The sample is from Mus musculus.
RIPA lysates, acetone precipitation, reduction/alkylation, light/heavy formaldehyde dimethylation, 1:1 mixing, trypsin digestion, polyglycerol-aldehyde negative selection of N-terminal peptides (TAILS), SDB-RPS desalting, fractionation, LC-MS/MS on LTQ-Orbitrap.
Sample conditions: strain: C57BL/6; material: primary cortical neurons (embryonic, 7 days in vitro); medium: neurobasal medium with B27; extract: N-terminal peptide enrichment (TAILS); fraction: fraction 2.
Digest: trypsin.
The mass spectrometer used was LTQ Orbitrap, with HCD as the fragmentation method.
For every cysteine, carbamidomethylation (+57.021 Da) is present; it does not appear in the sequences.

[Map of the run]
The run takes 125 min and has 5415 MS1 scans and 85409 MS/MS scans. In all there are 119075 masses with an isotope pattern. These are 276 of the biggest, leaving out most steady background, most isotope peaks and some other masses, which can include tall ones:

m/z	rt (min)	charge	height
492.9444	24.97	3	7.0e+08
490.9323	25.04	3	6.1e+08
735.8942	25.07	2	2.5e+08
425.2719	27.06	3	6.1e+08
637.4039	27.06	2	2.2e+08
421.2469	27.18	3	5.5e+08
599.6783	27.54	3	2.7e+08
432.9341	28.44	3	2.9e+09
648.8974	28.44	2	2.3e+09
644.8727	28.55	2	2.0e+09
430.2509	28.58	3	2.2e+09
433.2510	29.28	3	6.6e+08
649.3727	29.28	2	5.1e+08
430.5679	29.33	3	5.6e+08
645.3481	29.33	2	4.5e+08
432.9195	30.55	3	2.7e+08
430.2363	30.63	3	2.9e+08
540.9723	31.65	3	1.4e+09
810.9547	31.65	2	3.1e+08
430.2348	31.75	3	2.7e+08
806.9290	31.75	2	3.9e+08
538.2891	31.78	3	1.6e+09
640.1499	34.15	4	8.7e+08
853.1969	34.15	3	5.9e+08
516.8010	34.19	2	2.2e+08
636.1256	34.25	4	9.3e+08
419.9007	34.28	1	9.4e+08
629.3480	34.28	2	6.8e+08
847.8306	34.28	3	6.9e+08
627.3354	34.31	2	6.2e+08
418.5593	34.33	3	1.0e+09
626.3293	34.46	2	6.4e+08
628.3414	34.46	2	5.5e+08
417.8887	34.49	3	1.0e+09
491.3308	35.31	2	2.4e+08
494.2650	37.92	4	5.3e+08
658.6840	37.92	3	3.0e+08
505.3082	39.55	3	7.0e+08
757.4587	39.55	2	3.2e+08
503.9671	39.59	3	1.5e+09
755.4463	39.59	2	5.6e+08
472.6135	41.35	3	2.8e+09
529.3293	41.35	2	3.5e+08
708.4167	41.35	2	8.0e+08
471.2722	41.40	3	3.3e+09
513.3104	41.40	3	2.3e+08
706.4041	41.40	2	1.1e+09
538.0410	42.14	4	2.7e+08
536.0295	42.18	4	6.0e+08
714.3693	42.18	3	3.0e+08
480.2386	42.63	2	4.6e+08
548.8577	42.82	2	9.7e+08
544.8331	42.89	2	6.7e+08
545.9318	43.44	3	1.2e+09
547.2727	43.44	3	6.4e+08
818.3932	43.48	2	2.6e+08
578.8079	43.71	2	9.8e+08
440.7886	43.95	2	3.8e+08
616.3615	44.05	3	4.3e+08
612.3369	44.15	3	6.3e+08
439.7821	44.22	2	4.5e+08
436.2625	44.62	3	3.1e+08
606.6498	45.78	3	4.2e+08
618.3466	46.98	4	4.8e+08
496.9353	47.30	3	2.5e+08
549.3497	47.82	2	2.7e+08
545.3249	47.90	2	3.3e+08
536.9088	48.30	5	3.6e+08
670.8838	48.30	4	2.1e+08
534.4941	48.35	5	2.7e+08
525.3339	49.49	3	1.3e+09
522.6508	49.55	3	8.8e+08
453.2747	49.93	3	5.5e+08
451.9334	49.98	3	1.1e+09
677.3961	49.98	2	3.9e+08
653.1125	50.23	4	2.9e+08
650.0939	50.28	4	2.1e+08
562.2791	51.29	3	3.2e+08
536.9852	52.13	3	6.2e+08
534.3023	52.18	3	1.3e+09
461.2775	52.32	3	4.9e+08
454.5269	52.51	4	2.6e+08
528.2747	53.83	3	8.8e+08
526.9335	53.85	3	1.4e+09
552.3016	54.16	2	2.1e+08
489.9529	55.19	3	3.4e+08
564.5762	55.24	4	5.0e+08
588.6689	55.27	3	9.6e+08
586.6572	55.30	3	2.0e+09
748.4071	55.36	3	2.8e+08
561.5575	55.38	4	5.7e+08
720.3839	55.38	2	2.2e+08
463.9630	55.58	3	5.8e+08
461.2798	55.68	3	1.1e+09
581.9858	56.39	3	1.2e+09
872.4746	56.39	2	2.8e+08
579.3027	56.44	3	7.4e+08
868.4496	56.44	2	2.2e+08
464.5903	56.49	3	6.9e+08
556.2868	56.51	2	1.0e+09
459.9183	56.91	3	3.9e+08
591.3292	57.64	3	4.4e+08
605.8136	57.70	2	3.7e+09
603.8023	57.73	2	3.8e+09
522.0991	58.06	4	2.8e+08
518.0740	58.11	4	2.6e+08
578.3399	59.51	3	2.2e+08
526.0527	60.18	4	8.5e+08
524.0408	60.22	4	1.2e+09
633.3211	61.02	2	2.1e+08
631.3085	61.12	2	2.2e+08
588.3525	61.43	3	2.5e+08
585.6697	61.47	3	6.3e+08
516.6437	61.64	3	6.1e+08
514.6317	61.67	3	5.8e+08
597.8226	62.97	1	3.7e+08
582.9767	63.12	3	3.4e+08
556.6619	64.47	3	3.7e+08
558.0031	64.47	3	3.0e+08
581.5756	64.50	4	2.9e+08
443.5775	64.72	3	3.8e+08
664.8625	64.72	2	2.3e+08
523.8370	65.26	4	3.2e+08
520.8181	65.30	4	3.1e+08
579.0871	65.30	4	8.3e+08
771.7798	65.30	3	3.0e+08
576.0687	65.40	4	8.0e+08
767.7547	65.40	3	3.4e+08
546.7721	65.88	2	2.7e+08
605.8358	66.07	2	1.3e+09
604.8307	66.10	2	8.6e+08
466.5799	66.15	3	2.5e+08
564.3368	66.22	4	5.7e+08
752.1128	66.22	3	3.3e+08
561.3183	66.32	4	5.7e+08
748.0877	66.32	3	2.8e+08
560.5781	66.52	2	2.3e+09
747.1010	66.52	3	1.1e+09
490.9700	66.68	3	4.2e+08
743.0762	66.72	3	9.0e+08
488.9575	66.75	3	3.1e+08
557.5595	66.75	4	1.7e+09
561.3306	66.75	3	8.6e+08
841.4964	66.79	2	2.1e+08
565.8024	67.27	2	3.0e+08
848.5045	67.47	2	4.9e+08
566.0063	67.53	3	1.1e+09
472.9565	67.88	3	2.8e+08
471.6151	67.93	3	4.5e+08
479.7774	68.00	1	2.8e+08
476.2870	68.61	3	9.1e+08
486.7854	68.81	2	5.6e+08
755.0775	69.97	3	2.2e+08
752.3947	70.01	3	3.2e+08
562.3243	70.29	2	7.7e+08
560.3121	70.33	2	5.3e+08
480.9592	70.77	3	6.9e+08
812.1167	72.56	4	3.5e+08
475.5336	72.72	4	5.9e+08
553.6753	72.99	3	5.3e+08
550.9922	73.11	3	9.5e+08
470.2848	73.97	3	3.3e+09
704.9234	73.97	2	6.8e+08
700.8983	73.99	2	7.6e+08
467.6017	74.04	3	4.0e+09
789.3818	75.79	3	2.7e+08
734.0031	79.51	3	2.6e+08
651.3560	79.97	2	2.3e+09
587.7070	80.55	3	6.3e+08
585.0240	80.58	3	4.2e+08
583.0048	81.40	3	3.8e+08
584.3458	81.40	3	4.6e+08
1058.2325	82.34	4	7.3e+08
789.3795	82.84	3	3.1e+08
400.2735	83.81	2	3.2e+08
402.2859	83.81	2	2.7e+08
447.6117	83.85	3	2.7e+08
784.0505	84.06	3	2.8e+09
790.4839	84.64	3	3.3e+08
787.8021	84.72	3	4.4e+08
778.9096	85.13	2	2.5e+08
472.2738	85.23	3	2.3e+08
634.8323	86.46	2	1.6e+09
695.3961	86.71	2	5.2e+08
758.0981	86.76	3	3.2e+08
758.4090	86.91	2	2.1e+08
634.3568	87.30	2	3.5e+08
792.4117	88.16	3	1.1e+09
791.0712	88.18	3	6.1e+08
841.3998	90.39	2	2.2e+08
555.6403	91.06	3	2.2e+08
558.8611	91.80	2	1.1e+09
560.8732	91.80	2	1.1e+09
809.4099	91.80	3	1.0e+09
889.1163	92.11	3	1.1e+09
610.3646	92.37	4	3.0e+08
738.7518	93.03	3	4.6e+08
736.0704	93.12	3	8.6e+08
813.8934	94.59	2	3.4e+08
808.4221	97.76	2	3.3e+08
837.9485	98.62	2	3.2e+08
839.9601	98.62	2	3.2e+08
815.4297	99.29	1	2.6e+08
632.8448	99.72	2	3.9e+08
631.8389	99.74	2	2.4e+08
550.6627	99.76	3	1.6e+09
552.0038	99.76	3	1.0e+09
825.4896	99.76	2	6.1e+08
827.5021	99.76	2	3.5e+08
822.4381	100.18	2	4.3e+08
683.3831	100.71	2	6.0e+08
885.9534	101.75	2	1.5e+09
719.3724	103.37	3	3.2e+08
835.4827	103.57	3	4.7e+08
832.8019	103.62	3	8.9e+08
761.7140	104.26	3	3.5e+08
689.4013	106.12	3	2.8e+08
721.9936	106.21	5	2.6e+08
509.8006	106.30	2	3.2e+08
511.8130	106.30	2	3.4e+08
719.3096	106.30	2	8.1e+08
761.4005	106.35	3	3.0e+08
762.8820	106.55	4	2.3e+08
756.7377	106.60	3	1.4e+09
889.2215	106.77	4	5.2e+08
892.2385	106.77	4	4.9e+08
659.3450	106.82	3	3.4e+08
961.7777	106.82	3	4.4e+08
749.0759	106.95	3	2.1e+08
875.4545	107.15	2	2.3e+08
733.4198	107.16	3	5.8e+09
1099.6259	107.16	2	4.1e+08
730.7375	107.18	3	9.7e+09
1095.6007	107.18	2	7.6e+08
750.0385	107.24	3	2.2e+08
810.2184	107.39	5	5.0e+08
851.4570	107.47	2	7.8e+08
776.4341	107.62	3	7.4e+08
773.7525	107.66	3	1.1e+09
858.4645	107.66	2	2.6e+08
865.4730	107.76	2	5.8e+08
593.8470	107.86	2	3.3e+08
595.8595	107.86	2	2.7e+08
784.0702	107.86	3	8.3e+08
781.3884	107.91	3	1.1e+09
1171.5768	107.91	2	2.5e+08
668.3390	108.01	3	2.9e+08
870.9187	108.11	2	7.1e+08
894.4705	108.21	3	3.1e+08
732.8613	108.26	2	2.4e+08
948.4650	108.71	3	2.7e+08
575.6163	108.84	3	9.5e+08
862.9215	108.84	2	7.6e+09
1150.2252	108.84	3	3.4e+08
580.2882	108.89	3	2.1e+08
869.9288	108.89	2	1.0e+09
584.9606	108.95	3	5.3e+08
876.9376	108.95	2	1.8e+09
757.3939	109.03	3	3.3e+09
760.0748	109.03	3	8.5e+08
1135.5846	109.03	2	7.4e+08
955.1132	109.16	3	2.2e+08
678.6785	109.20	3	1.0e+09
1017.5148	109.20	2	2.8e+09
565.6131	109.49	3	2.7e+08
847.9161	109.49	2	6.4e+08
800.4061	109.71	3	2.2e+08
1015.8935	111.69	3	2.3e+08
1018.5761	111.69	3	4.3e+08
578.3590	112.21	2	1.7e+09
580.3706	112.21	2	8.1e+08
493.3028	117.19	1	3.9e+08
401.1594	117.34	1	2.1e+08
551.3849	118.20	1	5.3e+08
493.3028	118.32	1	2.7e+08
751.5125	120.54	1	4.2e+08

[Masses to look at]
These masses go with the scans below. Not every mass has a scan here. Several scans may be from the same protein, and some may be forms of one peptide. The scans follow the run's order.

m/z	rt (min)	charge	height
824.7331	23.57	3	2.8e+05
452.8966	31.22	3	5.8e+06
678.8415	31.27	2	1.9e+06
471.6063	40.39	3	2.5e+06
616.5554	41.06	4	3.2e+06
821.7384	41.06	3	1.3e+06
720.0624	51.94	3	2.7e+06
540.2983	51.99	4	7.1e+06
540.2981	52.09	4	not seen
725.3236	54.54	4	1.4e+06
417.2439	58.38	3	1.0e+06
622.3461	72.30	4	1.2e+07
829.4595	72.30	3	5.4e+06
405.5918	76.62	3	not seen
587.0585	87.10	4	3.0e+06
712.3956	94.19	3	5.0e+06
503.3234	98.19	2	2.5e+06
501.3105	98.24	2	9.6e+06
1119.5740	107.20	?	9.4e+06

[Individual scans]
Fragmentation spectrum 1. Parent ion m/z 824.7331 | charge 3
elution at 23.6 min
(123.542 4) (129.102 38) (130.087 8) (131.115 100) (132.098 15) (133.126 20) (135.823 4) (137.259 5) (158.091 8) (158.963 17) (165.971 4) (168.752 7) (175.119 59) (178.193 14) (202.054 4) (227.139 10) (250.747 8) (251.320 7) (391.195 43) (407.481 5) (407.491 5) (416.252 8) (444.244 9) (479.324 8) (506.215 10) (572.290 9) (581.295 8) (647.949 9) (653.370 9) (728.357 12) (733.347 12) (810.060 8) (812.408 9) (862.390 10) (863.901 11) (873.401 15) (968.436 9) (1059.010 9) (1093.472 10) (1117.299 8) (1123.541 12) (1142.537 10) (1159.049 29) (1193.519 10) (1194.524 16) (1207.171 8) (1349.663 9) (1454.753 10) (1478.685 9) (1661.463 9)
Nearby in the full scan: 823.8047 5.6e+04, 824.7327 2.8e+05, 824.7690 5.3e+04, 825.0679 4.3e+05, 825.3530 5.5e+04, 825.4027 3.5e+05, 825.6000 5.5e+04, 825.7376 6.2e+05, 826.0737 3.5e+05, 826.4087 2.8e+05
Fragment matches: 175.119 = y(1), 391.195 = y(3), 506.215 = y(4), 733.347 = y(6), 862.390 = y(7), 1193.519 = y(10), 1349.663 = y(11), 1478.685 = y(12), 1123.541 = b(9), 158.091 = y(1)-NH3, 863.901 = y(14)-H2O 2+, 129.102 = a(1), 444.244 = int AESK(me2)
Possible identities: {"(me2)-QAESK(me2)QHEEK(me2)TTEEVQDTDR": 0.40}
Source protein: Protein OS-9 (Os9, Q8K2C7), if the peptide is right

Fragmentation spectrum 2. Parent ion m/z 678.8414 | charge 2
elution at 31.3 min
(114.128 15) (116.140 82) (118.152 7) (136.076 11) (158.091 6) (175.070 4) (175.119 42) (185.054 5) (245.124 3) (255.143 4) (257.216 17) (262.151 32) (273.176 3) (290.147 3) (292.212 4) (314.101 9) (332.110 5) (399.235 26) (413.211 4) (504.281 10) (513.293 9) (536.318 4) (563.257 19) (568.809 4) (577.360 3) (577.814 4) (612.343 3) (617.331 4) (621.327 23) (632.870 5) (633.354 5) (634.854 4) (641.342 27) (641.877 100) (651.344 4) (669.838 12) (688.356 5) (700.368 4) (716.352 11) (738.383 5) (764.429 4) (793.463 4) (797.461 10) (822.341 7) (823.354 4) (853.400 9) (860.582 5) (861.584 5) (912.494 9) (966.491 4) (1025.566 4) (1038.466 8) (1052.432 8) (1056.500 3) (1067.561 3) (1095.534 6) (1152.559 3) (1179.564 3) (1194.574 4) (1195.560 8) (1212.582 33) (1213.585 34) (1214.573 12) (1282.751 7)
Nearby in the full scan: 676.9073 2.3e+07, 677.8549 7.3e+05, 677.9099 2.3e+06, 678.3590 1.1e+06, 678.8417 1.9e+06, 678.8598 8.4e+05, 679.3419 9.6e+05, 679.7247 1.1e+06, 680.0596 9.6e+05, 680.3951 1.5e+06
Fragment matches: 175.119 = y(1), 262.151 = y(2), 504.281 = y(4), 641.342 = y(5), 797.461 = y(6), 399.235 = y(6) 2+, 912.494 = y(7), 1025.566 = y(8), 513.293 = y(8) 2+, 577.814 = y(9) 2+, 621.327 = y(10) 2+, 332.110 = b(3), 716.352 = b(6), 853.400 = b(7), 966.491 = b(8), 1095.534 = b(9), 158.091 = y(1)-NH3, 245.124 = y(2)-NH3, 568.809 = y(9)-H2O 2+, 185.054 = b(2)-H2O, 314.101 = b(3)-H2O, 175.070 = a(2), 688.356 = a(6), 669.838 = p-H2O 2+, 536.318 = int K(me2)HLE
Possible identities: {"DSELDK(me2)HLESR": 0.90}
Source protein: Protein phosphatase 1B (Ppm1b, P36993)

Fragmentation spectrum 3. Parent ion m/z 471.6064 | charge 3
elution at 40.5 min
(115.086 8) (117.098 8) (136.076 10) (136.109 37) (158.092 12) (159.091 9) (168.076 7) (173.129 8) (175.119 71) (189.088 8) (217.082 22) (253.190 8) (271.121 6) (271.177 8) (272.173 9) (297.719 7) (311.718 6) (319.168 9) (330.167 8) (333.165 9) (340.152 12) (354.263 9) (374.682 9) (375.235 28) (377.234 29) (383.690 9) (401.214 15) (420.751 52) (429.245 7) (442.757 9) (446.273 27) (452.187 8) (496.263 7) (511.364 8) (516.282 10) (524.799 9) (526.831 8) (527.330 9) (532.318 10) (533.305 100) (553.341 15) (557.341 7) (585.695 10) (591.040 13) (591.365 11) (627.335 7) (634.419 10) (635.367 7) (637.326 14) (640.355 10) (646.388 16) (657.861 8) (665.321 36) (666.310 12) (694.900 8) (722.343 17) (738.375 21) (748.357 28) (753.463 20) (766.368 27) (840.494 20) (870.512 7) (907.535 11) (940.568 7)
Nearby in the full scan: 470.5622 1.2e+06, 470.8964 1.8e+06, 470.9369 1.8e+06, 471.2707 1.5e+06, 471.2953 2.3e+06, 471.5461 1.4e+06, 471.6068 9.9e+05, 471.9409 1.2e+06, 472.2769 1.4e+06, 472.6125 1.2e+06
Fragment matches: 175.119 = y(1), 634.419 = y(5), 907.535 = y(7), 532.318 = y(9) 2+, 640.355 = y(11) 2+, 666.310 = b(6), 158.092 = y(1)-NH3
Possible identities: {"(me2+4)-TSEGVCLAVEK(me2+4)R": 0.40, "LLGAMSPPSLGTLR": 0.20}
Source protein: Proteasome subunit alpha type-5 (Psma5, Q9Z2U1), if the peptide is right

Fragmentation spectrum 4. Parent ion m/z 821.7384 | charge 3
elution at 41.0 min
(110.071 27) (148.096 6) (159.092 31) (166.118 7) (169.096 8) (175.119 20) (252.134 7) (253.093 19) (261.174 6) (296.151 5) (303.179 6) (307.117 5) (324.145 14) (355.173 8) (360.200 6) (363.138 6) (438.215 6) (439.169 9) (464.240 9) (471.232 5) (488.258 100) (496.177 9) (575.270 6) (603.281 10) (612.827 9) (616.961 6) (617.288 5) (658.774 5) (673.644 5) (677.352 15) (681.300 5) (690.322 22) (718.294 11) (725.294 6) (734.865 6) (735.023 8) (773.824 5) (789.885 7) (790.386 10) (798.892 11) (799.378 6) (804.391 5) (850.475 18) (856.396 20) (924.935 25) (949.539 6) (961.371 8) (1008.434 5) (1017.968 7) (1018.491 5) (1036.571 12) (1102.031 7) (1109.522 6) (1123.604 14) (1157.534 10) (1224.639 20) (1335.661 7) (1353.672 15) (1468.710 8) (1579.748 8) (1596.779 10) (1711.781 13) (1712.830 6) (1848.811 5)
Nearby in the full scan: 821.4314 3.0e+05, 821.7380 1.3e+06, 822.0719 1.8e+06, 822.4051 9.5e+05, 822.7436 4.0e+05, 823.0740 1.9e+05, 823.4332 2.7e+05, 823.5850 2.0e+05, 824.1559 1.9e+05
Fragment matches: 175.119 = y(1), 303.179 = y(3), 360.200 = y(4), 488.258 = y(6), 603.281 = y(7), 690.322 = y(8), 850.475 = y(9), 949.539 = y(10), 1036.571 = y(11), 1123.604 = y(12), 1224.639 = y(13), 612.827 = y(13) 2+, 1353.672 = y(14), 677.352 = y(14) 2+, 1468.710 = y(15), 734.865 = y(15) 2+, 1596.779 = y(16), 798.892 = y(16) 2+, 1711.781 = y(17), 856.396 = y(17) 2+, 924.935 = y(18) 2+, 1017.968 = y(19) 2+, 1102.031 = y(21) 2+, 261.174 = b(2), 1109.522 = b(21) 2+, 471.232 = y(6)-NH3, 1335.661 = y(14)-H2O, 1579.748 = y(16)-NH3, 789.885 = y(16)-H2O 2+, 790.386 = y(16)-NH3 2+, 1157.534 = y(22)-H2O 2+, 169.096 = int PA, 253.093 = int HD, 296.151 = int WH-CO, 324.145 = int WH, 496.177 = int HDQD, 110.071 = imm H, 159.092 = imm W
Possible identities: {"(me2+4)-VEPAWHDQDETSSVK(me2+4)SDGAGGAR": 0.90}
Source protein: La-related protein 1 (Larp1, Q6ZQ58)

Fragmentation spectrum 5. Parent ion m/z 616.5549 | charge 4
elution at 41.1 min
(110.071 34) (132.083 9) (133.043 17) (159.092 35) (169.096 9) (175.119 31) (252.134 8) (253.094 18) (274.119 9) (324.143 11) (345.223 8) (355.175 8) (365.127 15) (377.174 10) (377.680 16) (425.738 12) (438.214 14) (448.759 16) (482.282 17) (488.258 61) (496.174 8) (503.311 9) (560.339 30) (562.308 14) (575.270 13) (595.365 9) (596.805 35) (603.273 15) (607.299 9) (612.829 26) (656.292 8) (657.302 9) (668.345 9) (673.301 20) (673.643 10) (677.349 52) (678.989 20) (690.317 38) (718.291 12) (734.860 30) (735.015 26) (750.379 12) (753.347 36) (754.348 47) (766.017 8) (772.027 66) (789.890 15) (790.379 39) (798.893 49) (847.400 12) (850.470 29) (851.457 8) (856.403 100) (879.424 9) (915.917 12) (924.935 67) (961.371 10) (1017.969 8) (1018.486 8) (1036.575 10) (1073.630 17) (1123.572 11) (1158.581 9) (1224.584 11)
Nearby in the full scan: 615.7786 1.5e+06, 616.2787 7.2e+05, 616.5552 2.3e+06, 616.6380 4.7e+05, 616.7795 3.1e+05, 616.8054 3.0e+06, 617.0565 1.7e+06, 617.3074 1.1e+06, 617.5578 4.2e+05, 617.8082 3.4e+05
The same neutral mass as scan 4, at another charge and at about the same time. Shared peaks include scan 4's y(11), y(13) 2+, y(14) 2+, y(15) 2+, y(16) 2+, y(17) 2+, y(18) 2+ and y(19) 2+.
Fragment matches: 175.119 = y(1), 488.258 = y(6), 690.317 = y(8), 850.470 = y(9), 425.738 = y(9) 2+, 1036.575 = y(11), 562.308 = y(12) 2+, 612.829 = y(13) 2+, 677.349 = y(14) 2+, 734.860 = y(15) 2+, 798.893 = y(16) 2+, 856.403 = y(17) 2+, 924.935 = y(18) 2+, 1017.969 = y(19) 2+, 678.989 = y(19) 3+, 735.015 = y(21) 3+, 668.345 = y(14)-H2O 2+, 789.890 = y(16)-H2O 2+, 790.379 = y(16)-NH3 2+, 847.400 = y(17)-H2O 2+, 169.096 = int PA, 253.094 = int HD, 324.143 = int WH, 355.175 = int PAW, 110.071 = imm H, 159.092 = imm W
Possible identities: {"(me2+4)-VEPAWHDQDETSSVK(me2+4)SDGAGGAR": 0.90}
Source protein: La-related protein 1 (Larp1, Q6ZQ58)

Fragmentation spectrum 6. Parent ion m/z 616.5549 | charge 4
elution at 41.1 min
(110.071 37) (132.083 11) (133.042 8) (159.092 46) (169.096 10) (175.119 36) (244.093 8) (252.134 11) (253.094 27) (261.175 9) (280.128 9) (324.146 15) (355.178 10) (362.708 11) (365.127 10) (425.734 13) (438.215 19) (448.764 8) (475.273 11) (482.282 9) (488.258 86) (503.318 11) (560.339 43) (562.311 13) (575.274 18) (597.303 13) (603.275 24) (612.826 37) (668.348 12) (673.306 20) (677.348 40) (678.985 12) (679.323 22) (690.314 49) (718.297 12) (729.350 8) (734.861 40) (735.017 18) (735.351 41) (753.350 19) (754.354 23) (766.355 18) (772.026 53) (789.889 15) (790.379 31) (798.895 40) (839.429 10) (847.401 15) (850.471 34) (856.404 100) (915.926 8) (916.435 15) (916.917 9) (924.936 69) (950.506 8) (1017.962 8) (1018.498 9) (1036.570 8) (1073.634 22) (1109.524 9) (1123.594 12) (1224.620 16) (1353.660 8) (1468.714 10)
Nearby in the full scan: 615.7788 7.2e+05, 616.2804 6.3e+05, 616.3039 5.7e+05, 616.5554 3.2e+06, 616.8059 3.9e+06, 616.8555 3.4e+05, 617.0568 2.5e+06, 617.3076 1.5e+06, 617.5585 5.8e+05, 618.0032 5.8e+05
The same precursor as scan 5 and at about the same time. Shared peaks include scan 5's y(14) 2+, y(15) 2+, y(16) 2+, y(17) 2+, y(18) 2+, y(19) 2+, y(19) 3+ and y(21) 3+.
Fragment matches: 175.119 = y(1), 488.258 = y(6), 603.275 = y(7), 690.314 = y(8), 850.471 = y(9), 425.734 = y(9) 2+, 475.273 = y(10) 2+, 1036.570 = y(11), 1123.594 = y(12), 562.311 = y(12) 2+, 612.826 = y(13) 2+, 677.348 = y(14) 2+, 1468.714 = y(15), 734.861 = y(15) 2+, 798.895 = y(16) 2+, 856.404 = y(17) 2+, 924.936 = y(18) 2+, 1017.962 = y(19) 2+, 678.985 = y(19) 3+, 735.017 = y(21) 3+, 261.175 = b(2), 1109.524 = b(21) 2+, 668.348 = y(14)-H2O 2+, 789.889 = y(16)-H2O 2+, 790.379 = y(16)-NH3 2+, 847.401 = y(17)-H2O 2+, 915.926 = y(18)-H2O 2+, 916.435 = y(18)-NH3 2+, 169.096 = int PA, 244.093 = int DQ, 253.094 = int HD, 324.146 = int WH, 355.178 = int PAW, 110.071 = imm H, 159.092 = imm W, 679.323 = y(19) 3+ iso1, 735.351 = y(21) 3+ iso1
Possible identities: {"(me2+4)-VEPAWHDQDETSSVK(me2+4)SDGAGGAR": 0.90}
Source protein: La-related protein 1 (Larp1, Q6ZQ58)

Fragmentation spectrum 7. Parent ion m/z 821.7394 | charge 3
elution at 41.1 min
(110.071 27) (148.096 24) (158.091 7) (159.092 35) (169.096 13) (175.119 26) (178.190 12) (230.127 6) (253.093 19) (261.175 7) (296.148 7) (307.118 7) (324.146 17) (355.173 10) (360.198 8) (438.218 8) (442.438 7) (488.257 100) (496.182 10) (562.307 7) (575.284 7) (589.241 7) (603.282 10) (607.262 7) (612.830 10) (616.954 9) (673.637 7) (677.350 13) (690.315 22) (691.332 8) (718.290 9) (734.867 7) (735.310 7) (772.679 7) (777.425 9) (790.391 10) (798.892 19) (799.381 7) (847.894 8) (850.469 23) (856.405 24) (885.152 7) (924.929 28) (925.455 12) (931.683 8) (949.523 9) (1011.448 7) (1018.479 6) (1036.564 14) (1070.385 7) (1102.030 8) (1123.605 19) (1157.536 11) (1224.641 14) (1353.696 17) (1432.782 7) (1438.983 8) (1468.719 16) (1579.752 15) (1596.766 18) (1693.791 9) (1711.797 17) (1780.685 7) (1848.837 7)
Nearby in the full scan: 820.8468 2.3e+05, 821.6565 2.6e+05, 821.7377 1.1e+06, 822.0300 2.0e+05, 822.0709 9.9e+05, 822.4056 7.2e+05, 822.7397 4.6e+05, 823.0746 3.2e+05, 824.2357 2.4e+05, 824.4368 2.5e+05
The same precursor as scan 4 and at about the same time. The peaks in common include that scan's y(15), y(15) 2+, y(16), y(16) 2+, y(17), y(17) 2+, y(18) 2+ and y(21) 2+.
Fragment matches: 175.119 = y(1), 360.198 = y(4), 488.257 = y(6), 603.282 = y(7), 690.315 = y(8), 850.469 = y(9), 949.523 = y(10), 1036.564 = y(11), 1123.605 = y(12), 562.307 = y(12) 2+, 1224.641 = y(13), 612.830 = y(13) 2+, 1353.696 = y(14), 677.350 = y(14) 2+, 1468.719 = y(15), 734.867 = y(15) 2+, 1596.766 = y(16), 798.892 = y(16) 2+, 1711.797 = y(17), 856.405 = y(17) 2+, 1848.837 = y(18), 924.929 = y(18) 2+, 1102.030 = y(21) 2+, 261.175 = b(2), 158.091 = y(1)-NH3, 1579.752 = y(16)-NH3, 790.391 = y(16)-NH3 2+, 1693.791 = y(17)-H2O, 847.894 = y(17)-NH3 2+, 1157.536 = y(22)-H2O 2+, 169.096 = int PA, 253.093 = int HD, 296.148 = int WH-CO, 324.146 = int WH, 355.173 = int PAW, 496.182 = int HDQD, 607.262 = int PAWHD, 110.071 = imm H, 159.092 = imm W
Possible identities: {"(me2+4)-VEPAWHDQDETSSVK(me2+4)SDGAGGAR": 0.90}
Source protein: La-related protein 1 (Larp1, Q6ZQ58)

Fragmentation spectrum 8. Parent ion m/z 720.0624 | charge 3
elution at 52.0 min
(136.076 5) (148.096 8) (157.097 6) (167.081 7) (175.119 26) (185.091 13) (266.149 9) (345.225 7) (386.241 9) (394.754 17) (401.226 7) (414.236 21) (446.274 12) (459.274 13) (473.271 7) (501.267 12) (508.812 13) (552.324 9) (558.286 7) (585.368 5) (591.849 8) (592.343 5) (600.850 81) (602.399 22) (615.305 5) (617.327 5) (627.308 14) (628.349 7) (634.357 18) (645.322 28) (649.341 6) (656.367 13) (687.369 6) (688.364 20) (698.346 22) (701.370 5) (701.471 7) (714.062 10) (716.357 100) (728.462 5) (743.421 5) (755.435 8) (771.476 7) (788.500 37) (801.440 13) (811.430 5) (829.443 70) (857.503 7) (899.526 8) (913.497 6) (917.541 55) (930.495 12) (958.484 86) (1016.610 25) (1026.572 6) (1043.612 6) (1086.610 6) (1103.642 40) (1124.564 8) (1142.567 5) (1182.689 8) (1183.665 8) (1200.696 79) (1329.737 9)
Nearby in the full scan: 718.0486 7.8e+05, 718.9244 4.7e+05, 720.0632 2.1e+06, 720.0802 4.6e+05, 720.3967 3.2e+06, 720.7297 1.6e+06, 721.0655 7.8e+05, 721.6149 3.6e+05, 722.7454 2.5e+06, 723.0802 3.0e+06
Fragment matches: 175.119 = y(1), 345.225 = y(3), 446.274 = y(4), 602.399 = y(5), 701.471 = y(6), 788.500 = y(7), 394.754 = y(7) 2+, 917.541 = y(8), 459.274 = y(8) 2+, 1016.610 = y(9), 508.812 = y(9) 2+, 1103.642 = y(10), 552.324 = y(10) 2+, 1200.696 = y(11), 600.850 = y(11) 2+, 1329.737 = y(12), 414.236 = b(4), 501.267 = b(5), 558.286 = b(6), 645.322 = b(7), 716.357 = b(8), 829.443 = b(9), 958.484 = b(10), 1142.567 = b(12), 585.368 = y(5)-NH3, 771.476 = y(7)-NH3, 386.241 = y(7)-NH3 2+, 899.526 = y(8)-H2O, 1086.610 = y(10)-NH3, 1182.689 = y(11)-H2O, 1183.665 = y(11)-NH3, 591.849 = y(11)-H2O 2+, 592.343 = y(11)-NH3 2+, 656.367 = y(12)-H2O 2+, 627.308 = b(7)-H2O, 698.346 = b(8)-H2O, 811.430 = b(9)-H2O, 1124.564 = b(12)-H2O, 473.271 = a(5), 617.327 = a(7), 688.364 = a(8), 930.495 = a(10), 714.062 = p-H2O 3+, 157.097 = int PS-CO, 167.081 = int PS-H2O, 185.091 = int PS
Possible identities: {"AADK(me2)SGSALEPSVESVK(me2)TGIR": 0.85}
Source protein: Protein phosphatase 1B (Ppm1b, P36993)

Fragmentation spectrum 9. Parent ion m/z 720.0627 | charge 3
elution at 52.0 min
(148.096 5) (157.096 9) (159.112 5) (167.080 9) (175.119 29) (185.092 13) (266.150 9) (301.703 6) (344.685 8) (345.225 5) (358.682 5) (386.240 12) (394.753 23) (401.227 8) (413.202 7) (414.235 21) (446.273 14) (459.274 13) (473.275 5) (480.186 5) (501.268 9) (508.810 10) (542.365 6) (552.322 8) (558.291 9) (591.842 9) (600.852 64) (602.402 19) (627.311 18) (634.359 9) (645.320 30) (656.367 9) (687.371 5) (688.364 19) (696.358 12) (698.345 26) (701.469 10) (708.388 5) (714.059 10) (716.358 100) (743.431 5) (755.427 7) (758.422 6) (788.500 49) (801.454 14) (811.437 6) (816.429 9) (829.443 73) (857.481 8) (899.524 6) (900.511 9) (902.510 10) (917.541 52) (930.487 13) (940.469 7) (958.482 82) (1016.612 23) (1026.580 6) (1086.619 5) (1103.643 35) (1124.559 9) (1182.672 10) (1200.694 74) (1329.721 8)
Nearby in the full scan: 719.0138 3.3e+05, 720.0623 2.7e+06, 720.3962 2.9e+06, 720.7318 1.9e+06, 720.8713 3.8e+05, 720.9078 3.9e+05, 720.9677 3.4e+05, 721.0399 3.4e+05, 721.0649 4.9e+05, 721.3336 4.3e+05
Same precursor as scan 8 and at about the same time. Recurring here: that scan's y(8), y(8) 2+, y(9), y(9) 2+, y(10), y(10) 2+, y(11) and y(11) 2+.
Fragment matches: 175.119 = y(1), 345.225 = y(3), 446.273 = y(4), 602.402 = y(5), 301.703 = y(5) 2+, 701.469 = y(6), 788.500 = y(7), 394.753 = y(7) 2+, 917.541 = y(8), 459.274 = y(8) 2+, 1016.612 = y(9), 508.810 = y(9) 2+, 1103.643 = y(10), 552.322 = y(10) 2+, 1200.694 = y(11), 600.852 = y(11) 2+, 634.359 = y(18) 3+, 414.235 = b(4), 501.268 = b(5), 558.291 = b(6), 645.320 = b(7), 716.358 = b(8), 358.682 = b(8) 2+, 829.443 = b(9), 958.482 = b(10), 386.240 = y(7)-NH3 2+, 899.524 = y(8)-H2O, 900.511 = y(8)-NH3, 1086.619 = y(10)-NH3, 591.842 = y(11)-H2O 2+, 656.367 = y(12)-H2O 2+, 627.311 = b(7)-H2O, 698.345 = b(8)-H2O, 811.437 = b(9)-H2O, 940.469 = b(10)-H2O, 1124.559 = b(12)-H2O, 473.275 = a(5), 688.364 = a(8), 930.487 = a(10), 714.059 = p-H2O 3+, 157.096 = int PS-CO, 167.080 = int PS-H2O, 185.092 = int PS, 413.202 = int EPSV
Possible identities: {"AADK(me2)SGSALEPSVESVK(me2)TGIR": 0.85}
Source protein: Protein phosphatase 1B (Ppm1b, P36993)

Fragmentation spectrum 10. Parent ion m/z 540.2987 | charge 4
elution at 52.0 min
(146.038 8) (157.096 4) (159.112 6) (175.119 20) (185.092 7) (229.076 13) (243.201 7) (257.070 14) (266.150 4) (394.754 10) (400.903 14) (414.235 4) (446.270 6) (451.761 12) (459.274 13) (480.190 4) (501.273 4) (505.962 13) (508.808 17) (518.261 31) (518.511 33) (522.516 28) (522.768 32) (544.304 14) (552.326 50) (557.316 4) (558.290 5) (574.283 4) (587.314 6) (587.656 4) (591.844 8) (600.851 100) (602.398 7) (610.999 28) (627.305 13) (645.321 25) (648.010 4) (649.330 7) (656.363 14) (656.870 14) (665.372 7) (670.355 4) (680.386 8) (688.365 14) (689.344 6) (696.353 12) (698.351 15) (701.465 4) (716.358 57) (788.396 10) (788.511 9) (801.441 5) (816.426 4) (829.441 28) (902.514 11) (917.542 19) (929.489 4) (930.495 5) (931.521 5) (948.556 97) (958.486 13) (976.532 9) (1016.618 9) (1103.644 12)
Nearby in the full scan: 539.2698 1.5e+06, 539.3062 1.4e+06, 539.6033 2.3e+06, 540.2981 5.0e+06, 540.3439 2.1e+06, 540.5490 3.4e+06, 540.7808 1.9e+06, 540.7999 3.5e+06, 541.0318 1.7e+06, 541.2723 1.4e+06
The same neutral mass as scan 8, in a different charge state and at about the same time. The peaks in common include scan 8's y(7) 2+, y(8), y(8) 2+, y(9), y(9) 2+, y(10), y(10) 2+ and y(11) 2+.
Fragment matches: 175.119 = y(1), 446.270 = y(4), 602.398 = y(5), 701.465 = y(6), 394.754 = y(7) 2+, 917.542 = y(8), 459.274 = y(8) 2+, 1016.618 = y(9), 508.808 = y(9) 2+, 1103.644 = y(10), 552.326 = y(10) 2+, 600.851 = y(11) 2+, 400.903 = y(11) 3+, 665.372 = y(12) 2+, 414.235 = b(4), 558.290 = b(6), 645.321 = b(7), 716.358 = b(8), 829.441 = b(9), 958.486 = b(10), 591.844 = y(11)-H2O 2+, 656.363 = y(12)-H2O 2+, 627.305 = b(7)-H2O, 698.351 = b(8)-H2O, 688.365 = a(8), 801.441 = a(9), 930.495 = a(10), 157.096 = int PS-CO, 185.092 = int PS, 656.870 = y(12)-H2O 2+ iso1
Possible identities: {"AADK(me2)SGSALEPSVESVK(me2)TGIR": 0.85}
Source protein: Protein phosphatase 1B (Ppm1b, P36993)

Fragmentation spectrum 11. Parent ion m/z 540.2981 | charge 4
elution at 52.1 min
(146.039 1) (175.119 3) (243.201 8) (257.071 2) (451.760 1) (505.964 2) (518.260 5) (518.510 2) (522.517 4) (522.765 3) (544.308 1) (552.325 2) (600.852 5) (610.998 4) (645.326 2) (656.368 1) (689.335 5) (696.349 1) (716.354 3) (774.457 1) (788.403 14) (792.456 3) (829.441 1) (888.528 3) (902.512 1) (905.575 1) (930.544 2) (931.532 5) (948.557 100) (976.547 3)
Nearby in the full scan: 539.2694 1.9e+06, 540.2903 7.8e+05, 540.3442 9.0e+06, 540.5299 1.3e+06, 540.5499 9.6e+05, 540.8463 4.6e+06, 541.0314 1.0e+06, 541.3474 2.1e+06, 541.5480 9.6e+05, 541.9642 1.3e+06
Fragment matches: 175.119 = y(1), 552.325 = y(10) 2+, 600.852 = y(11) 2+, 645.326 = b(7), 716.354 = b(8), 829.441 = b(9), 656.368 = y(12)-H2O 2+
Possible identities: {"AADK(me2)SGSALEPSVESVK(me2)TGIR": 0.35}
Source protein: Protein phosphatase 1B (Ppm1b, P36993), if the peptide is right

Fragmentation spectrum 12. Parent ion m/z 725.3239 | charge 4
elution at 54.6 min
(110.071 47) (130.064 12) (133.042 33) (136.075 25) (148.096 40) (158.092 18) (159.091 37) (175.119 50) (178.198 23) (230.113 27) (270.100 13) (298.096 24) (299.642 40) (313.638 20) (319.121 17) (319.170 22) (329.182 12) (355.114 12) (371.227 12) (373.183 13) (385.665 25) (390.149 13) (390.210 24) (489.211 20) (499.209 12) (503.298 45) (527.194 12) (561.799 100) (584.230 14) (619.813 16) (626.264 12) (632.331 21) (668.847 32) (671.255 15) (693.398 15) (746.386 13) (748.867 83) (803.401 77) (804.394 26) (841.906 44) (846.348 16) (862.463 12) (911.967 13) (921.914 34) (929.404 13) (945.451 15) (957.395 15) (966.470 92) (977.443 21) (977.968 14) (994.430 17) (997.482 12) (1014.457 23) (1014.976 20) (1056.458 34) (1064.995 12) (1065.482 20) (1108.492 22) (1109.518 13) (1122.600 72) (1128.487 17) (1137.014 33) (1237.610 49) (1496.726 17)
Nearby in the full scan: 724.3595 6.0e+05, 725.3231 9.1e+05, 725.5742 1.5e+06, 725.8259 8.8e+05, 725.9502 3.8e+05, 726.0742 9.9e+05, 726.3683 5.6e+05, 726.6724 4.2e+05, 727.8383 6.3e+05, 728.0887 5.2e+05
Fragment matches: 175.119 = y(1), 319.170 = y(3), 390.210 = y(4), 503.298 = y(5), 632.331 = y(6), 746.386 = y(7), 803.401 = y(8), 966.470 = y(9), 1122.600 = y(10), 561.799 = y(10) 2+, 1237.610 = y(11), 668.847 = y(12) 2+, 1496.726 = y(13), 748.867 = y(13) 2+, 841.906 = y(14) 2+, 921.914 = y(15) 2+, 1014.457 = y(17) 2+, 1064.995 = y(18) 2+, 1108.492 = y(19) 2+, 1137.014 = y(20) 2+, 329.182 = b(3), 489.211 = b(4), 626.264 = b(5), 313.638 = b(5) 2+, 385.665 = b(7) 2+, 1056.458 = b(10), 158.092 = y(1)-NH3, 373.183 = y(4)-NH3, 977.443 = y(16)-NH3 2+, 1128.487 = y(20)-NH3 2+, 230.113 = int TQ, 270.100 = int CH-CO, 298.096 = int CH, 371.227 = int VDK(me2), 110.071 = imm H, 133.042 = imm C(cam), 136.075 = imm Y, 159.091 = imm W
Possible identities: {"(me2)-ATQCHGSTGQCWCVDK(me2)YGNELAGSR": 0.90}
Source protein: Testican-1 (Spock1, Q62288)

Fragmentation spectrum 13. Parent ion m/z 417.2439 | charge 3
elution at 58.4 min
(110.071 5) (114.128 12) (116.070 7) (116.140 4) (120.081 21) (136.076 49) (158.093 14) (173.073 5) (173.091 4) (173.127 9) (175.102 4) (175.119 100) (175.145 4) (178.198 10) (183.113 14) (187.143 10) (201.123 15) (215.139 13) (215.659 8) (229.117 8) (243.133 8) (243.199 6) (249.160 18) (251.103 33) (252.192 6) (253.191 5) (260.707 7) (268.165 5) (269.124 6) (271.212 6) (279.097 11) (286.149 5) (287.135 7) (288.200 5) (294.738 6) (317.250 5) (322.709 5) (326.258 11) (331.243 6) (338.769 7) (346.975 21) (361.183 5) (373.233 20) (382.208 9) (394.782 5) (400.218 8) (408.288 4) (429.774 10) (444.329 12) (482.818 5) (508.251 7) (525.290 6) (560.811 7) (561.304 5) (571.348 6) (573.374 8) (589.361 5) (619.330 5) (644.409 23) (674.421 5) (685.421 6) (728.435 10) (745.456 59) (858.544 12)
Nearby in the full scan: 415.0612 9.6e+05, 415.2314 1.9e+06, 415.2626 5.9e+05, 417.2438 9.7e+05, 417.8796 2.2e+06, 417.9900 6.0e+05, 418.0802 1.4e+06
Fragment matches: 175.119 = y(1), 331.243 = y(2), 444.329 = y(3), 573.374 = y(4), 644.409 = y(5), 322.709 = y(5) 2+, 745.456 = y(6), 373.233 = y(6) 2+, 858.544 = y(7), 429.774 = y(7) 2+, 229.117 = b(2), 158.093 = y(1)-NH3, 728.435 = y(6)-NH3, 201.123 = a(2), 173.091 = int TA, 187.143 = int IT-CO, 215.139 = int IT, 243.133 = int EI, 251.103 = int DY-CO, 279.097 = int DY, 136.076 = imm Y
Possible identities: {"LDYITAEIK(me2)R": 0.90}
Source protein: Prefoldin subunit 6 (Pfdn6, Q03958)

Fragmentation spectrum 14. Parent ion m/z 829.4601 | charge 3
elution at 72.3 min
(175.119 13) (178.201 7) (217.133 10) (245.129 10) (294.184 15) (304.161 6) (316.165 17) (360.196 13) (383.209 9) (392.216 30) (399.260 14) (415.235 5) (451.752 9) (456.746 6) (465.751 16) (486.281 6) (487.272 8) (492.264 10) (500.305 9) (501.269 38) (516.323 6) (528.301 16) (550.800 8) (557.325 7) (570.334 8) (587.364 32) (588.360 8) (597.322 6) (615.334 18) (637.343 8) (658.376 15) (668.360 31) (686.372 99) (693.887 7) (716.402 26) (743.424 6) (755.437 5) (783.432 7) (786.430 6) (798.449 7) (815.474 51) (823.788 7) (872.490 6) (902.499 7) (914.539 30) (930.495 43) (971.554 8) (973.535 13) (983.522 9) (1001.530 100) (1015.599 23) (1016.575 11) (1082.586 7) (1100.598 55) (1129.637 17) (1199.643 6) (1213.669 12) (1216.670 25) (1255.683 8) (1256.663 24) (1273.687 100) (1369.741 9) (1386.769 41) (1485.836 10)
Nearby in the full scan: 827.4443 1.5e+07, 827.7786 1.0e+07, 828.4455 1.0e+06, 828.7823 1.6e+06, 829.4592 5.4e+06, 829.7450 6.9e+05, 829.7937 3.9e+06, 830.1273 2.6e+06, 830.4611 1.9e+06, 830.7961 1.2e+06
Fragment matches: 175.119 = y(1), 360.196 = y(3), 516.323 = y(4), 587.364 = y(5), 294.184 = y(5) 2+, 716.402 = y(6), 815.474 = y(7), 914.539 = y(8), 1015.599 = y(9), 1129.637 = y(10), 1216.670 = y(11), 1273.687 = y(12), 637.343 = y(12) 2+, 1386.769 = y(13), 693.887 = y(13) 2+, 1485.836 = y(14), 743.424 = y(14) 2+, 399.260 = b(3), 528.301 = b(4), 615.334 = b(5), 686.372 = b(6), 783.432 = b(7), 392.216 = b(7) 2+, 930.495 = b(8), 465.751 = b(8) 2+, 1001.530 = b(9), 501.269 = b(9) 2+, 1100.598 = b(10), 550.800 = b(10) 2+, 1213.669 = b(11), 570.334 = y(5)-NH3, 798.449 = y(7)-NH3, 1199.643 = y(11)-NH3, 1255.683 = y(12)-H2O, 1256.663 = y(12)-NH3, 1369.741 = y(13)-NH3, 597.322 = b(5)-H2O, 668.360 = b(6)-H2O, 383.209 = b(7)-H2O 2+, 456.746 = b(8)-H2O 2+, 983.522 = b(9)-H2O, 492.264 = b(9)-H2O 2+, 1082.586 = b(10)-H2O, 500.305 = a(4), 658.376 = a(6), 902.499 = a(8), 973.535 = a(9), 823.788 = p-NH3 3+, 217.133 = int PF-CO, 245.129 = int PF, 316.165 = int APF, 415.235 = int PFAV
Possible identities: {"ELK(me2)ESAPFAVIGSNTVVEAK(me2)GQR": 0.85}
Source protein: Septin-5 (Septin5, Q9Z2Q6)

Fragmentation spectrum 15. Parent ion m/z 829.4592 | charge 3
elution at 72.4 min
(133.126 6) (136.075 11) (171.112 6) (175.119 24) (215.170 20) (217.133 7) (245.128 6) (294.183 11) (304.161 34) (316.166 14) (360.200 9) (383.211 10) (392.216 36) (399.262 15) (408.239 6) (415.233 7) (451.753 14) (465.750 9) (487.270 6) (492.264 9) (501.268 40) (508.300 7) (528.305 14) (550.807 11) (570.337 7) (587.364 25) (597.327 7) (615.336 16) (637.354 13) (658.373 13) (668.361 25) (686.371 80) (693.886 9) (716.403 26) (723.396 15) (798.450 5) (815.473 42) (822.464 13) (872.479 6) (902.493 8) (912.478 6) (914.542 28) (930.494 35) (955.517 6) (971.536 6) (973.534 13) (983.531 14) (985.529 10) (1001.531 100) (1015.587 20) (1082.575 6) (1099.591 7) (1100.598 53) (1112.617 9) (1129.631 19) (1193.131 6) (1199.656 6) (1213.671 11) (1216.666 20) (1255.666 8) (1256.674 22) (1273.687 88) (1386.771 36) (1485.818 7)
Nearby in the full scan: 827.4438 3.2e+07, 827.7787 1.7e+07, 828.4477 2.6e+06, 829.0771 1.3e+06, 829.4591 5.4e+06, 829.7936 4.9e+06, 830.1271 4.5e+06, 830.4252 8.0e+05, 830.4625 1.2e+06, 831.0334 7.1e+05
The same precursor as scan 14 and at about the same time. The peaks in common include that scan's y(8), y(9), y(10), y(11), y(12), y(12) 2+, y(13) and y(13) 2+.
Fragment matches: 175.119 = y(1), 360.200 = y(3), 587.364 = y(5), 294.183 = y(5) 2+, 716.403 = y(6), 815.473 = y(7), 408.239 = y(7) 2+, 914.542 = y(8), 1015.587 = y(9), 508.300 = y(9) 2+, 1129.631 = y(10), 1216.666 = y(11), 1273.687 = y(12), 637.354 = y(12) 2+, 1386.771 = y(13), 693.886 = y(13) 2+, 399.262 = b(3), 528.305 = b(4), 615.336 = b(5), 686.371 = b(6), 392.216 = b(7) 2+, 930.494 = b(8), 465.750 = b(8) 2+, 1001.531 = b(9), 501.268 = b(9) 2+, 1100.598 = b(10), 550.807 = b(10) 2+, 1213.671 = b(11), 570.337 = y(5)-NH3, 798.450 = y(7)-NH3, 1112.617 = y(10)-NH3, 1255.666 = y(12)-H2O, 1256.674 = y(12)-NH3, 597.327 = b(5)-H2O, 668.361 = b(6)-H2O, 383.211 = b(7)-H2O 2+, 912.478 = b(8)-H2O, 983.531 = b(9)-H2O, 492.264 = b(9)-H2O 2+, 658.373 = a(6), 902.493 = a(8), 973.534 = a(9), 171.112 = int AV, 217.133 = int PF-CO, 245.128 = int PF, 316.166 = int APF, 415.233 = int PFAV
Possible identities: {"ELK(me2)ESAPFAVIGSNTVVEAK(me2)GQR": 0.85}
Source protein: Septin-5 (Septin5, Q9Z2Q6)

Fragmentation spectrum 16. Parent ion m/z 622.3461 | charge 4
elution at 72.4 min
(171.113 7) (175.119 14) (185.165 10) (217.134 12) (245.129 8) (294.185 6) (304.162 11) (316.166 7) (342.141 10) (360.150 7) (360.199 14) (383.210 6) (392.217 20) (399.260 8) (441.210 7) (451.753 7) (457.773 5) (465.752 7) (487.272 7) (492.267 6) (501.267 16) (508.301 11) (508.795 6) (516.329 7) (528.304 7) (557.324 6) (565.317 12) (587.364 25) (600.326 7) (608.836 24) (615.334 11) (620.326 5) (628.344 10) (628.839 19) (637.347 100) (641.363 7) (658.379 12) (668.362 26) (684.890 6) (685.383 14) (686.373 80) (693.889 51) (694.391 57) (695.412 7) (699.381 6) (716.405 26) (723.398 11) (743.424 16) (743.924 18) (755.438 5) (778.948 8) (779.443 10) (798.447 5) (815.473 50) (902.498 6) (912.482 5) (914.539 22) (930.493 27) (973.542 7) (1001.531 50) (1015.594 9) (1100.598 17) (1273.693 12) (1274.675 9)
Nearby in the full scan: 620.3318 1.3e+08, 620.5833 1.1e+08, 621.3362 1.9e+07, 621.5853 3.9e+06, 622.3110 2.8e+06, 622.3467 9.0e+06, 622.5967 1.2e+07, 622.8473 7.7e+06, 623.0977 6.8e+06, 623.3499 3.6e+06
Same neutral mass as scan 15, at another charge and at about the same time. Recurring here: that scan's y(6), y(7), y(8), y(9), y(9) 2+, y(12), y(12) 2+ and y(13) 2+.
Fragment matches: 175.119 = y(1), 360.199 = y(3), 516.329 = y(4), 587.364 = y(5), 294.185 = y(5) 2+, 716.405 = y(6), 815.473 = y(7), 914.539 = y(8), 457.773 = y(8) 2+, 1015.594 = y(9), 508.301 = y(9) 2+, 565.317 = y(10) 2+, 608.836 = y(11) 2+, 1273.693 = y(12), 637.347 = y(12) 2+, 693.889 = y(13) 2+, 743.424 = y(14) 2+, 778.948 = y(15) 2+, 399.260 = b(3), 528.304 = b(4), 615.334 = b(5), 686.373 = b(6), 392.217 = b(7) 2+, 930.493 = b(8), 465.752 = b(8) 2+, 1001.531 = b(9), 501.267 = b(9) 2+, 1100.598 = b(10), 699.381 = y(6)-NH3, 798.447 = y(7)-NH3, 600.326 = y(11)-NH3 2+, 628.344 = y(12)-H2O 2+, 628.839 = y(12)-NH3 2+, 684.890 = y(13)-H2O 2+, 668.362 = b(6)-H2O, 383.210 = b(7)-H2O 2+, 912.482 = b(8)-H2O, 492.267 = b(9)-H2O 2+, 658.379 = a(6), 902.498 = a(8), 973.542 = a(9), 171.113 = int AV, 217.134 = int PF-CO, 245.129 = int PF, 316.166 = int APF, 360.150 = int GSNT, 694.391 = y(13) 2+ iso1, 743.924 = y(14) 2+ iso1, 779.443 = y(15) 2+ iso1
Possible identities: {"ELK(me2)ESAPFAVIGSNTVVEAK(me2)GQR": 0.85}
Source protein: Septin-5 (Septin5, Q9Z2Q6)

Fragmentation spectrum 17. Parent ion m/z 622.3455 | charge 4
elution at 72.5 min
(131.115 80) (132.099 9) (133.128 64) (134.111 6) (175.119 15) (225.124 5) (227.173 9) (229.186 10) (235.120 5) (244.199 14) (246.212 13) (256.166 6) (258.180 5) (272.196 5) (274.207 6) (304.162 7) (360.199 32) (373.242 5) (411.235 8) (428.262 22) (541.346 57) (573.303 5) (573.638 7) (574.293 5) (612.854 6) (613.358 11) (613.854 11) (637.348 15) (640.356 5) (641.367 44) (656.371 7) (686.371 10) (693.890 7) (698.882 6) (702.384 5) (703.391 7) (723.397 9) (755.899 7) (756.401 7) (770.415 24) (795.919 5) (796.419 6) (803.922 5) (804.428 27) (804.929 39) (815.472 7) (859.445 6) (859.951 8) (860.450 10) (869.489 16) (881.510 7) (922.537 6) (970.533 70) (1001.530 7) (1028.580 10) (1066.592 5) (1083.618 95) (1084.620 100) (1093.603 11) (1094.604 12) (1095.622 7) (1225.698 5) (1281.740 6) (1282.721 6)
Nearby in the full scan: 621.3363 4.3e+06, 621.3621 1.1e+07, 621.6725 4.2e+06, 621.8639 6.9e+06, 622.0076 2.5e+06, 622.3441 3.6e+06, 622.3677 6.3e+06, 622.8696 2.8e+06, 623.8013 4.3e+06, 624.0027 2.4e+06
Fragment matches: 175.119 = y(1), 360.199 = y(3), 815.472 = y(7), 637.348 = y(12) 2+, 693.890 = y(13) 2+, 686.371 = b(6), 1001.530 = b(9), 225.124 = b(2)-H2O
Possible identities: {"ELK(me2)ESAPFAVIGSNTVVEAK(me2)GQR": 0.35}
Source protein: Septin-5 (Septin5, Q9Z2Q6), if the peptide is right

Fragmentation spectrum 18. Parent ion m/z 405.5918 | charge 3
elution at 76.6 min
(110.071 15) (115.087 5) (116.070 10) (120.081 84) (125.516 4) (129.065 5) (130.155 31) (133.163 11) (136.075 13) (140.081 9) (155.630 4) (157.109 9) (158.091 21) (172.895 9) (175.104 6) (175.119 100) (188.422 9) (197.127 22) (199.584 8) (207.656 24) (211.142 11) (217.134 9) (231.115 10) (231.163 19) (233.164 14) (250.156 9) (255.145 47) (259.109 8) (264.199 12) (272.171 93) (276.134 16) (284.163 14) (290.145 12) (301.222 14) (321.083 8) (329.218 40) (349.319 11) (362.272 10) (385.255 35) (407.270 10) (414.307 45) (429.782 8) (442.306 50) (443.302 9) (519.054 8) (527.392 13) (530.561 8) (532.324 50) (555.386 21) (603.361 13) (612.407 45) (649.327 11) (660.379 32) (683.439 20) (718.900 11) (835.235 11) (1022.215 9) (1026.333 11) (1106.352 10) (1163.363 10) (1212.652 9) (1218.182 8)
Fragment matches: 175.119 = y(1), 272.171 = y(2), 385.255 = y(3), 532.324 = y(4), 603.361 = y(5), 660.379 = y(6), 329.218 = b(3), 442.306 = b(4), 555.386 = b(5), 612.407 = b(6), 683.439 = b(7), 157.109 = y(1)-H2O, 158.091 = y(1)-NH3, 255.145 = y(2)-NH3, 301.222 = a(3), 414.307 = a(4), 527.392 = a(5), 129.065 = int GA, 211.142 = int IP, 276.134 = int GAF, 120.081 = imm F
Possible identities: {"(me2)-GK(me2)SLLGAFIPR": 0.90}
Source protein: Testican-1 (Spock1, Q62288)

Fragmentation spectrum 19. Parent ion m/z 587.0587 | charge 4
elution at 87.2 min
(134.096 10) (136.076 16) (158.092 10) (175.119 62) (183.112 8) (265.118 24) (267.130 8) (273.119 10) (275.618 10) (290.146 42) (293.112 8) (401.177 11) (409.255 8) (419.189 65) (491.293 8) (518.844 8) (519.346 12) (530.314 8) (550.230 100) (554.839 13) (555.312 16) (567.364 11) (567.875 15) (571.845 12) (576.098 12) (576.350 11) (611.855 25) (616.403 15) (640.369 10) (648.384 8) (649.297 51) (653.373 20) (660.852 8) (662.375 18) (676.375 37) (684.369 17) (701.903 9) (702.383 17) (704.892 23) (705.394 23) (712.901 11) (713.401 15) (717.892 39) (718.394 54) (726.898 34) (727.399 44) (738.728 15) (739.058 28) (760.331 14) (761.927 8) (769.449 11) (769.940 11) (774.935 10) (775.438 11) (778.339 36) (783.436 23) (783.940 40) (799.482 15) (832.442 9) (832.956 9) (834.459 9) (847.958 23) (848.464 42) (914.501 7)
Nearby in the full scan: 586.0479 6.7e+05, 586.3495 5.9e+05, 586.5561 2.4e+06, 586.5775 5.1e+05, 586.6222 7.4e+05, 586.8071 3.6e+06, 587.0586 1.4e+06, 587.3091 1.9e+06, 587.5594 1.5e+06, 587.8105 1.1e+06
Fragment matches: nothing assigned
Possible identities: no reliable match

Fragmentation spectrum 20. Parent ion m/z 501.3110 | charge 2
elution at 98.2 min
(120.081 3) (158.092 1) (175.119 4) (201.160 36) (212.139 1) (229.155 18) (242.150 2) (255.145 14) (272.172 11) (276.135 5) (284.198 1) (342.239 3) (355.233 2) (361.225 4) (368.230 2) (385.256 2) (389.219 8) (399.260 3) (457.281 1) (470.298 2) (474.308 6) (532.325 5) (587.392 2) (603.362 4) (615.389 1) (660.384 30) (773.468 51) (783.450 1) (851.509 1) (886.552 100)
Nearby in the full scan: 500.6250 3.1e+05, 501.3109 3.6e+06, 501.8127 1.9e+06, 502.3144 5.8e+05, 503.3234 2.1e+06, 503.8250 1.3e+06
Relative to scan 18, the neutral mass is about 213.15 Da lighter. Recurring here: that scan's y(1), y(2), y(3), y(4), y(5) and y(6). Moved by the same mass: that scan's b(4) to 229.155 (b(2) here), b(5) to 342.239 (b(3) here), b(6) to 399.260 (b(4) here), b(7) to 470.298 (b(5) here).
Fragment matches: 175.119 = y(1), 272.172 = y(2), 385.256 = y(3), 532.325 = y(4), 603.362 = y(5), 660.384 = y(6), 773.468 = y(7), 886.552 = y(8), 229.155 = b(2), 342.239 = b(3), 399.260 = b(4), 470.298 = b(5), 158.092 = y(1)-NH3, 255.145 = y(2)-NH3, 368.230 = y(3)-NH3, 201.160 = a(2), 242.150 = int LGA, 276.135 = int GAF, 284.198 = int LLG, 355.233 = int LLGA, 389.219 = int LGAF, 120.081 = imm F
Possible identities: {"(me2)-SLLGAFIPR": 0.90}
Source protein: Testican-1 (Spock1, Q62288)

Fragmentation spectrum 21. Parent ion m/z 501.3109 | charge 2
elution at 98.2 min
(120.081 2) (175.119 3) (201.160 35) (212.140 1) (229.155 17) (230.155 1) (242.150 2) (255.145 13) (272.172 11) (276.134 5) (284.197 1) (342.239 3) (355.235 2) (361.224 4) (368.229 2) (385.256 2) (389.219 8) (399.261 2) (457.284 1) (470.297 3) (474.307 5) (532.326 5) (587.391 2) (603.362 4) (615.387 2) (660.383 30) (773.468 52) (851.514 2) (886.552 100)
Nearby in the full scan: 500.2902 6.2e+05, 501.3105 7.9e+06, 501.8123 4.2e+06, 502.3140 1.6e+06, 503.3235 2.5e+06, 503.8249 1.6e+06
The same precursor as scan 20 and at about the same time. The peaks in common include that scan's y(1), y(2), y(3), y(4), y(5), y(6), y(7) and y(8).
Fragment matches: 175.119 = y(1), 272.172 = y(2), 385.256 = y(3), 532.326 = y(4), 603.362 = y(5), 660.383 = y(6), 773.468 = y(7), 886.552 = y(8), 229.155 = b(2), 342.239 = b(3), 399.261 = b(4), 470.297 = b(5), 255.145 = y(2)-NH3, 368.229 = y(3)-NH3, 201.160 = a(2), 242.150 = int LGA, 276.134 = int GAF, 284.197 = int LLG, 355.235 = int LLGA, 389.219 = int LGAF, 120.081 = imm F
Possible identities: {"(me2)-SLLGAFIPR": 0.90}
Source protein: Testican-1 (Spock1, Q62288)

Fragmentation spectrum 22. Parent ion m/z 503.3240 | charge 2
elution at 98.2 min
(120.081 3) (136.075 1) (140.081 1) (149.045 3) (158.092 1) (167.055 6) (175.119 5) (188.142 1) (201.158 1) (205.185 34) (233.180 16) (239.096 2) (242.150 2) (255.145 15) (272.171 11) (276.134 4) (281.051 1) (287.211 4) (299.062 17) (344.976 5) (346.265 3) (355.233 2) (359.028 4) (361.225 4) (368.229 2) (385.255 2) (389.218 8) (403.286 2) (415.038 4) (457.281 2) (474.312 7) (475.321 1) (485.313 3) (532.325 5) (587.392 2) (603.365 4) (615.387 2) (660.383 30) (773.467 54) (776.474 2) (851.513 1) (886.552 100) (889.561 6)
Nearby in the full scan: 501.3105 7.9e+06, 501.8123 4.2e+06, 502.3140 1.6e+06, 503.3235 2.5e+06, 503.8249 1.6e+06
Relative to scan 20, the neutral mass is about 4.03 Da heavier. Recurring here: that scan's y(1), y(2), y(3), y(4), y(5), y(6), y(7) and y(8). Moved by the same mass: that scan's b(2) to 233.180, b(3) to 346.265, b(4) to 403.286.
Fragment matches: 175.119 = y(1), 272.171 = y(2), 385.255 = y(3), 532.325 = y(4), 603.365 = y(5), 660.383 = y(6), 773.467 = y(7), 886.552 = y(8), 233.180 = b(2), 346.265 = b(3), 403.286 = b(4), 158.092 = y(1)-NH3, 255.145 = y(2)-NH3, 368.229 = y(3)-NH3, 205.185 = a(2), 242.150 = int LGA, 276.134 = int GAF, 355.233 = int LLGA, 389.218 = int LGAF, 120.081 = imm F
Possible identities: {"(me2+4)-SLLGAFIPR": 0.90}
Source protein: Testican-1 (Spock1, Q62288)

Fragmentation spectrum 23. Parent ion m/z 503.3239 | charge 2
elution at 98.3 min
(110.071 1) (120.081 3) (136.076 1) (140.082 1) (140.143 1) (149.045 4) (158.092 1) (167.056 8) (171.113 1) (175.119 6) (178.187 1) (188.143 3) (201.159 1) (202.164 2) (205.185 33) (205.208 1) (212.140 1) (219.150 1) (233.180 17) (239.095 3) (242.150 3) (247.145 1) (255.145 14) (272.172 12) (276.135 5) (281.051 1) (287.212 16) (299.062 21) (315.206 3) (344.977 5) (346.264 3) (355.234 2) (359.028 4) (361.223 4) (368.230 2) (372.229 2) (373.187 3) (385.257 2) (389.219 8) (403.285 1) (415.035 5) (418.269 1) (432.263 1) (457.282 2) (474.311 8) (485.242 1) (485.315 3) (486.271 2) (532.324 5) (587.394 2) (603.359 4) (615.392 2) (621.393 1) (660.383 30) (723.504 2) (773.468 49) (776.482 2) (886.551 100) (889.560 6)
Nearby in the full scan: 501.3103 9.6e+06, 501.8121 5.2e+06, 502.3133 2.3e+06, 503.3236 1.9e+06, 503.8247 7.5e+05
Same precursor as scan 22 and at about the same time. Recurring here: that scan's y(1), y(2), y(3), y(4), y(5), y(6), y(7) and y(8).
Fragment matches: 175.119 = y(1), 272.172 = y(2), 385.257 = y(3), 532.324 = y(4), 603.359 = y(5), 660.383 = y(6), 773.468 = y(7), 886.551 = y(8), 233.180 = b(2), 346.264 = b(3), 403.285 = b(4), 621.393 = b(6), 158.092 = y(1)-NH3, 255.145 = y(2)-NH3, 368.230 = y(3)-NH3, 205.185 = a(2), 171.113 = int LG, 242.150 = int LGA, 276.135 = int GAF, 355.234 = int LLGA, 389.219 = int LGAF, 120.081 = imm F
Possible identities: {"(me2+4)-SLLGAFIPR": 0.90}
Source protein: Testican-1 (Spock1, Q62288)

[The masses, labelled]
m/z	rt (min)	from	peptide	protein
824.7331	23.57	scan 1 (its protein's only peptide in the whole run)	(me2)-QAESK(me2)QHEEK(me2)TTEEVQDTDR (only a guess)	Os9, if the peptide is right (rests on one peptide)
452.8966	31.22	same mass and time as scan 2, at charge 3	DSELDK(me2)HLESR	Ppm1b
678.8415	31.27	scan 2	DSELDK(me2)HLESR	Ppm1b
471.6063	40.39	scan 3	(me2+4)-TSEGVCLAVEK(me2+4)R (only a guess)	Psma5, if the peptide is right
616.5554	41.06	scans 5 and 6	(me2+4)-VEPAWHDQDETSSVK(me2+4)SDGAGGAR	Larp1
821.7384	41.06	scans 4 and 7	(me2+4)-VEPAWHDQDETSSVK(me2+4)SDGAGGAR	Larp1
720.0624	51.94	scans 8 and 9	AADK(me2)SGSALEPSVESVK(me2)TGIR	Ppm1b
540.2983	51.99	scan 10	AADK(me2)SGSALEPSVESVK(me2)TGIR	Ppm1b
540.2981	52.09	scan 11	AADK(me2)SGSALEPSVESVK(me2)TGIR (only a guess)	Ppm1b, if the peptide is right
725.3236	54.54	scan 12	(me2)-ATQCHGSTGQCWCVDK(me2)YGNELAGSR	Spock1
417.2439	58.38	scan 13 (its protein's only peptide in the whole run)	LDYITAEIK(me2)R	Pfdn6 (rests on one peptide)
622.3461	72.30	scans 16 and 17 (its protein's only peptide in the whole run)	ELK(me2)ESAPFAVIGSNTVVEAK(me2)GQR	Septin5 (rests on one peptide)
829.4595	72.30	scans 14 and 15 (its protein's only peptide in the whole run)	ELK(me2)ESAPFAVIGSNTVVEAK(me2)GQR	Septin5 (rests on one peptide)
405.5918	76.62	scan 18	(me2)-GK(me2)SLLGAFIPR	Spock1
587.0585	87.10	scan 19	not assigned	-
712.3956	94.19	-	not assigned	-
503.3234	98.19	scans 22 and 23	(me2+4)-SLLGAFIPR	Spock1
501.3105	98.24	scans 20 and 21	(me2)-SLLGAFIPR	Spock1
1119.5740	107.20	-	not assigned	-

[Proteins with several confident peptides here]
- Scans 2, 8, 9 and 10: 2 peptides of Protein phosphatase 1B (Ppm1b, P36993). These scans cover residues 87-107 and 309-319 of its 390 residues. Scan 11 may belong here too.
- Scans 12, 18, 20, 21, 22 and 23: 3 peptides of Testican-1 (Spock1, Q62288). These scans cover residues 329-339 and 348-372 of its 442 residues.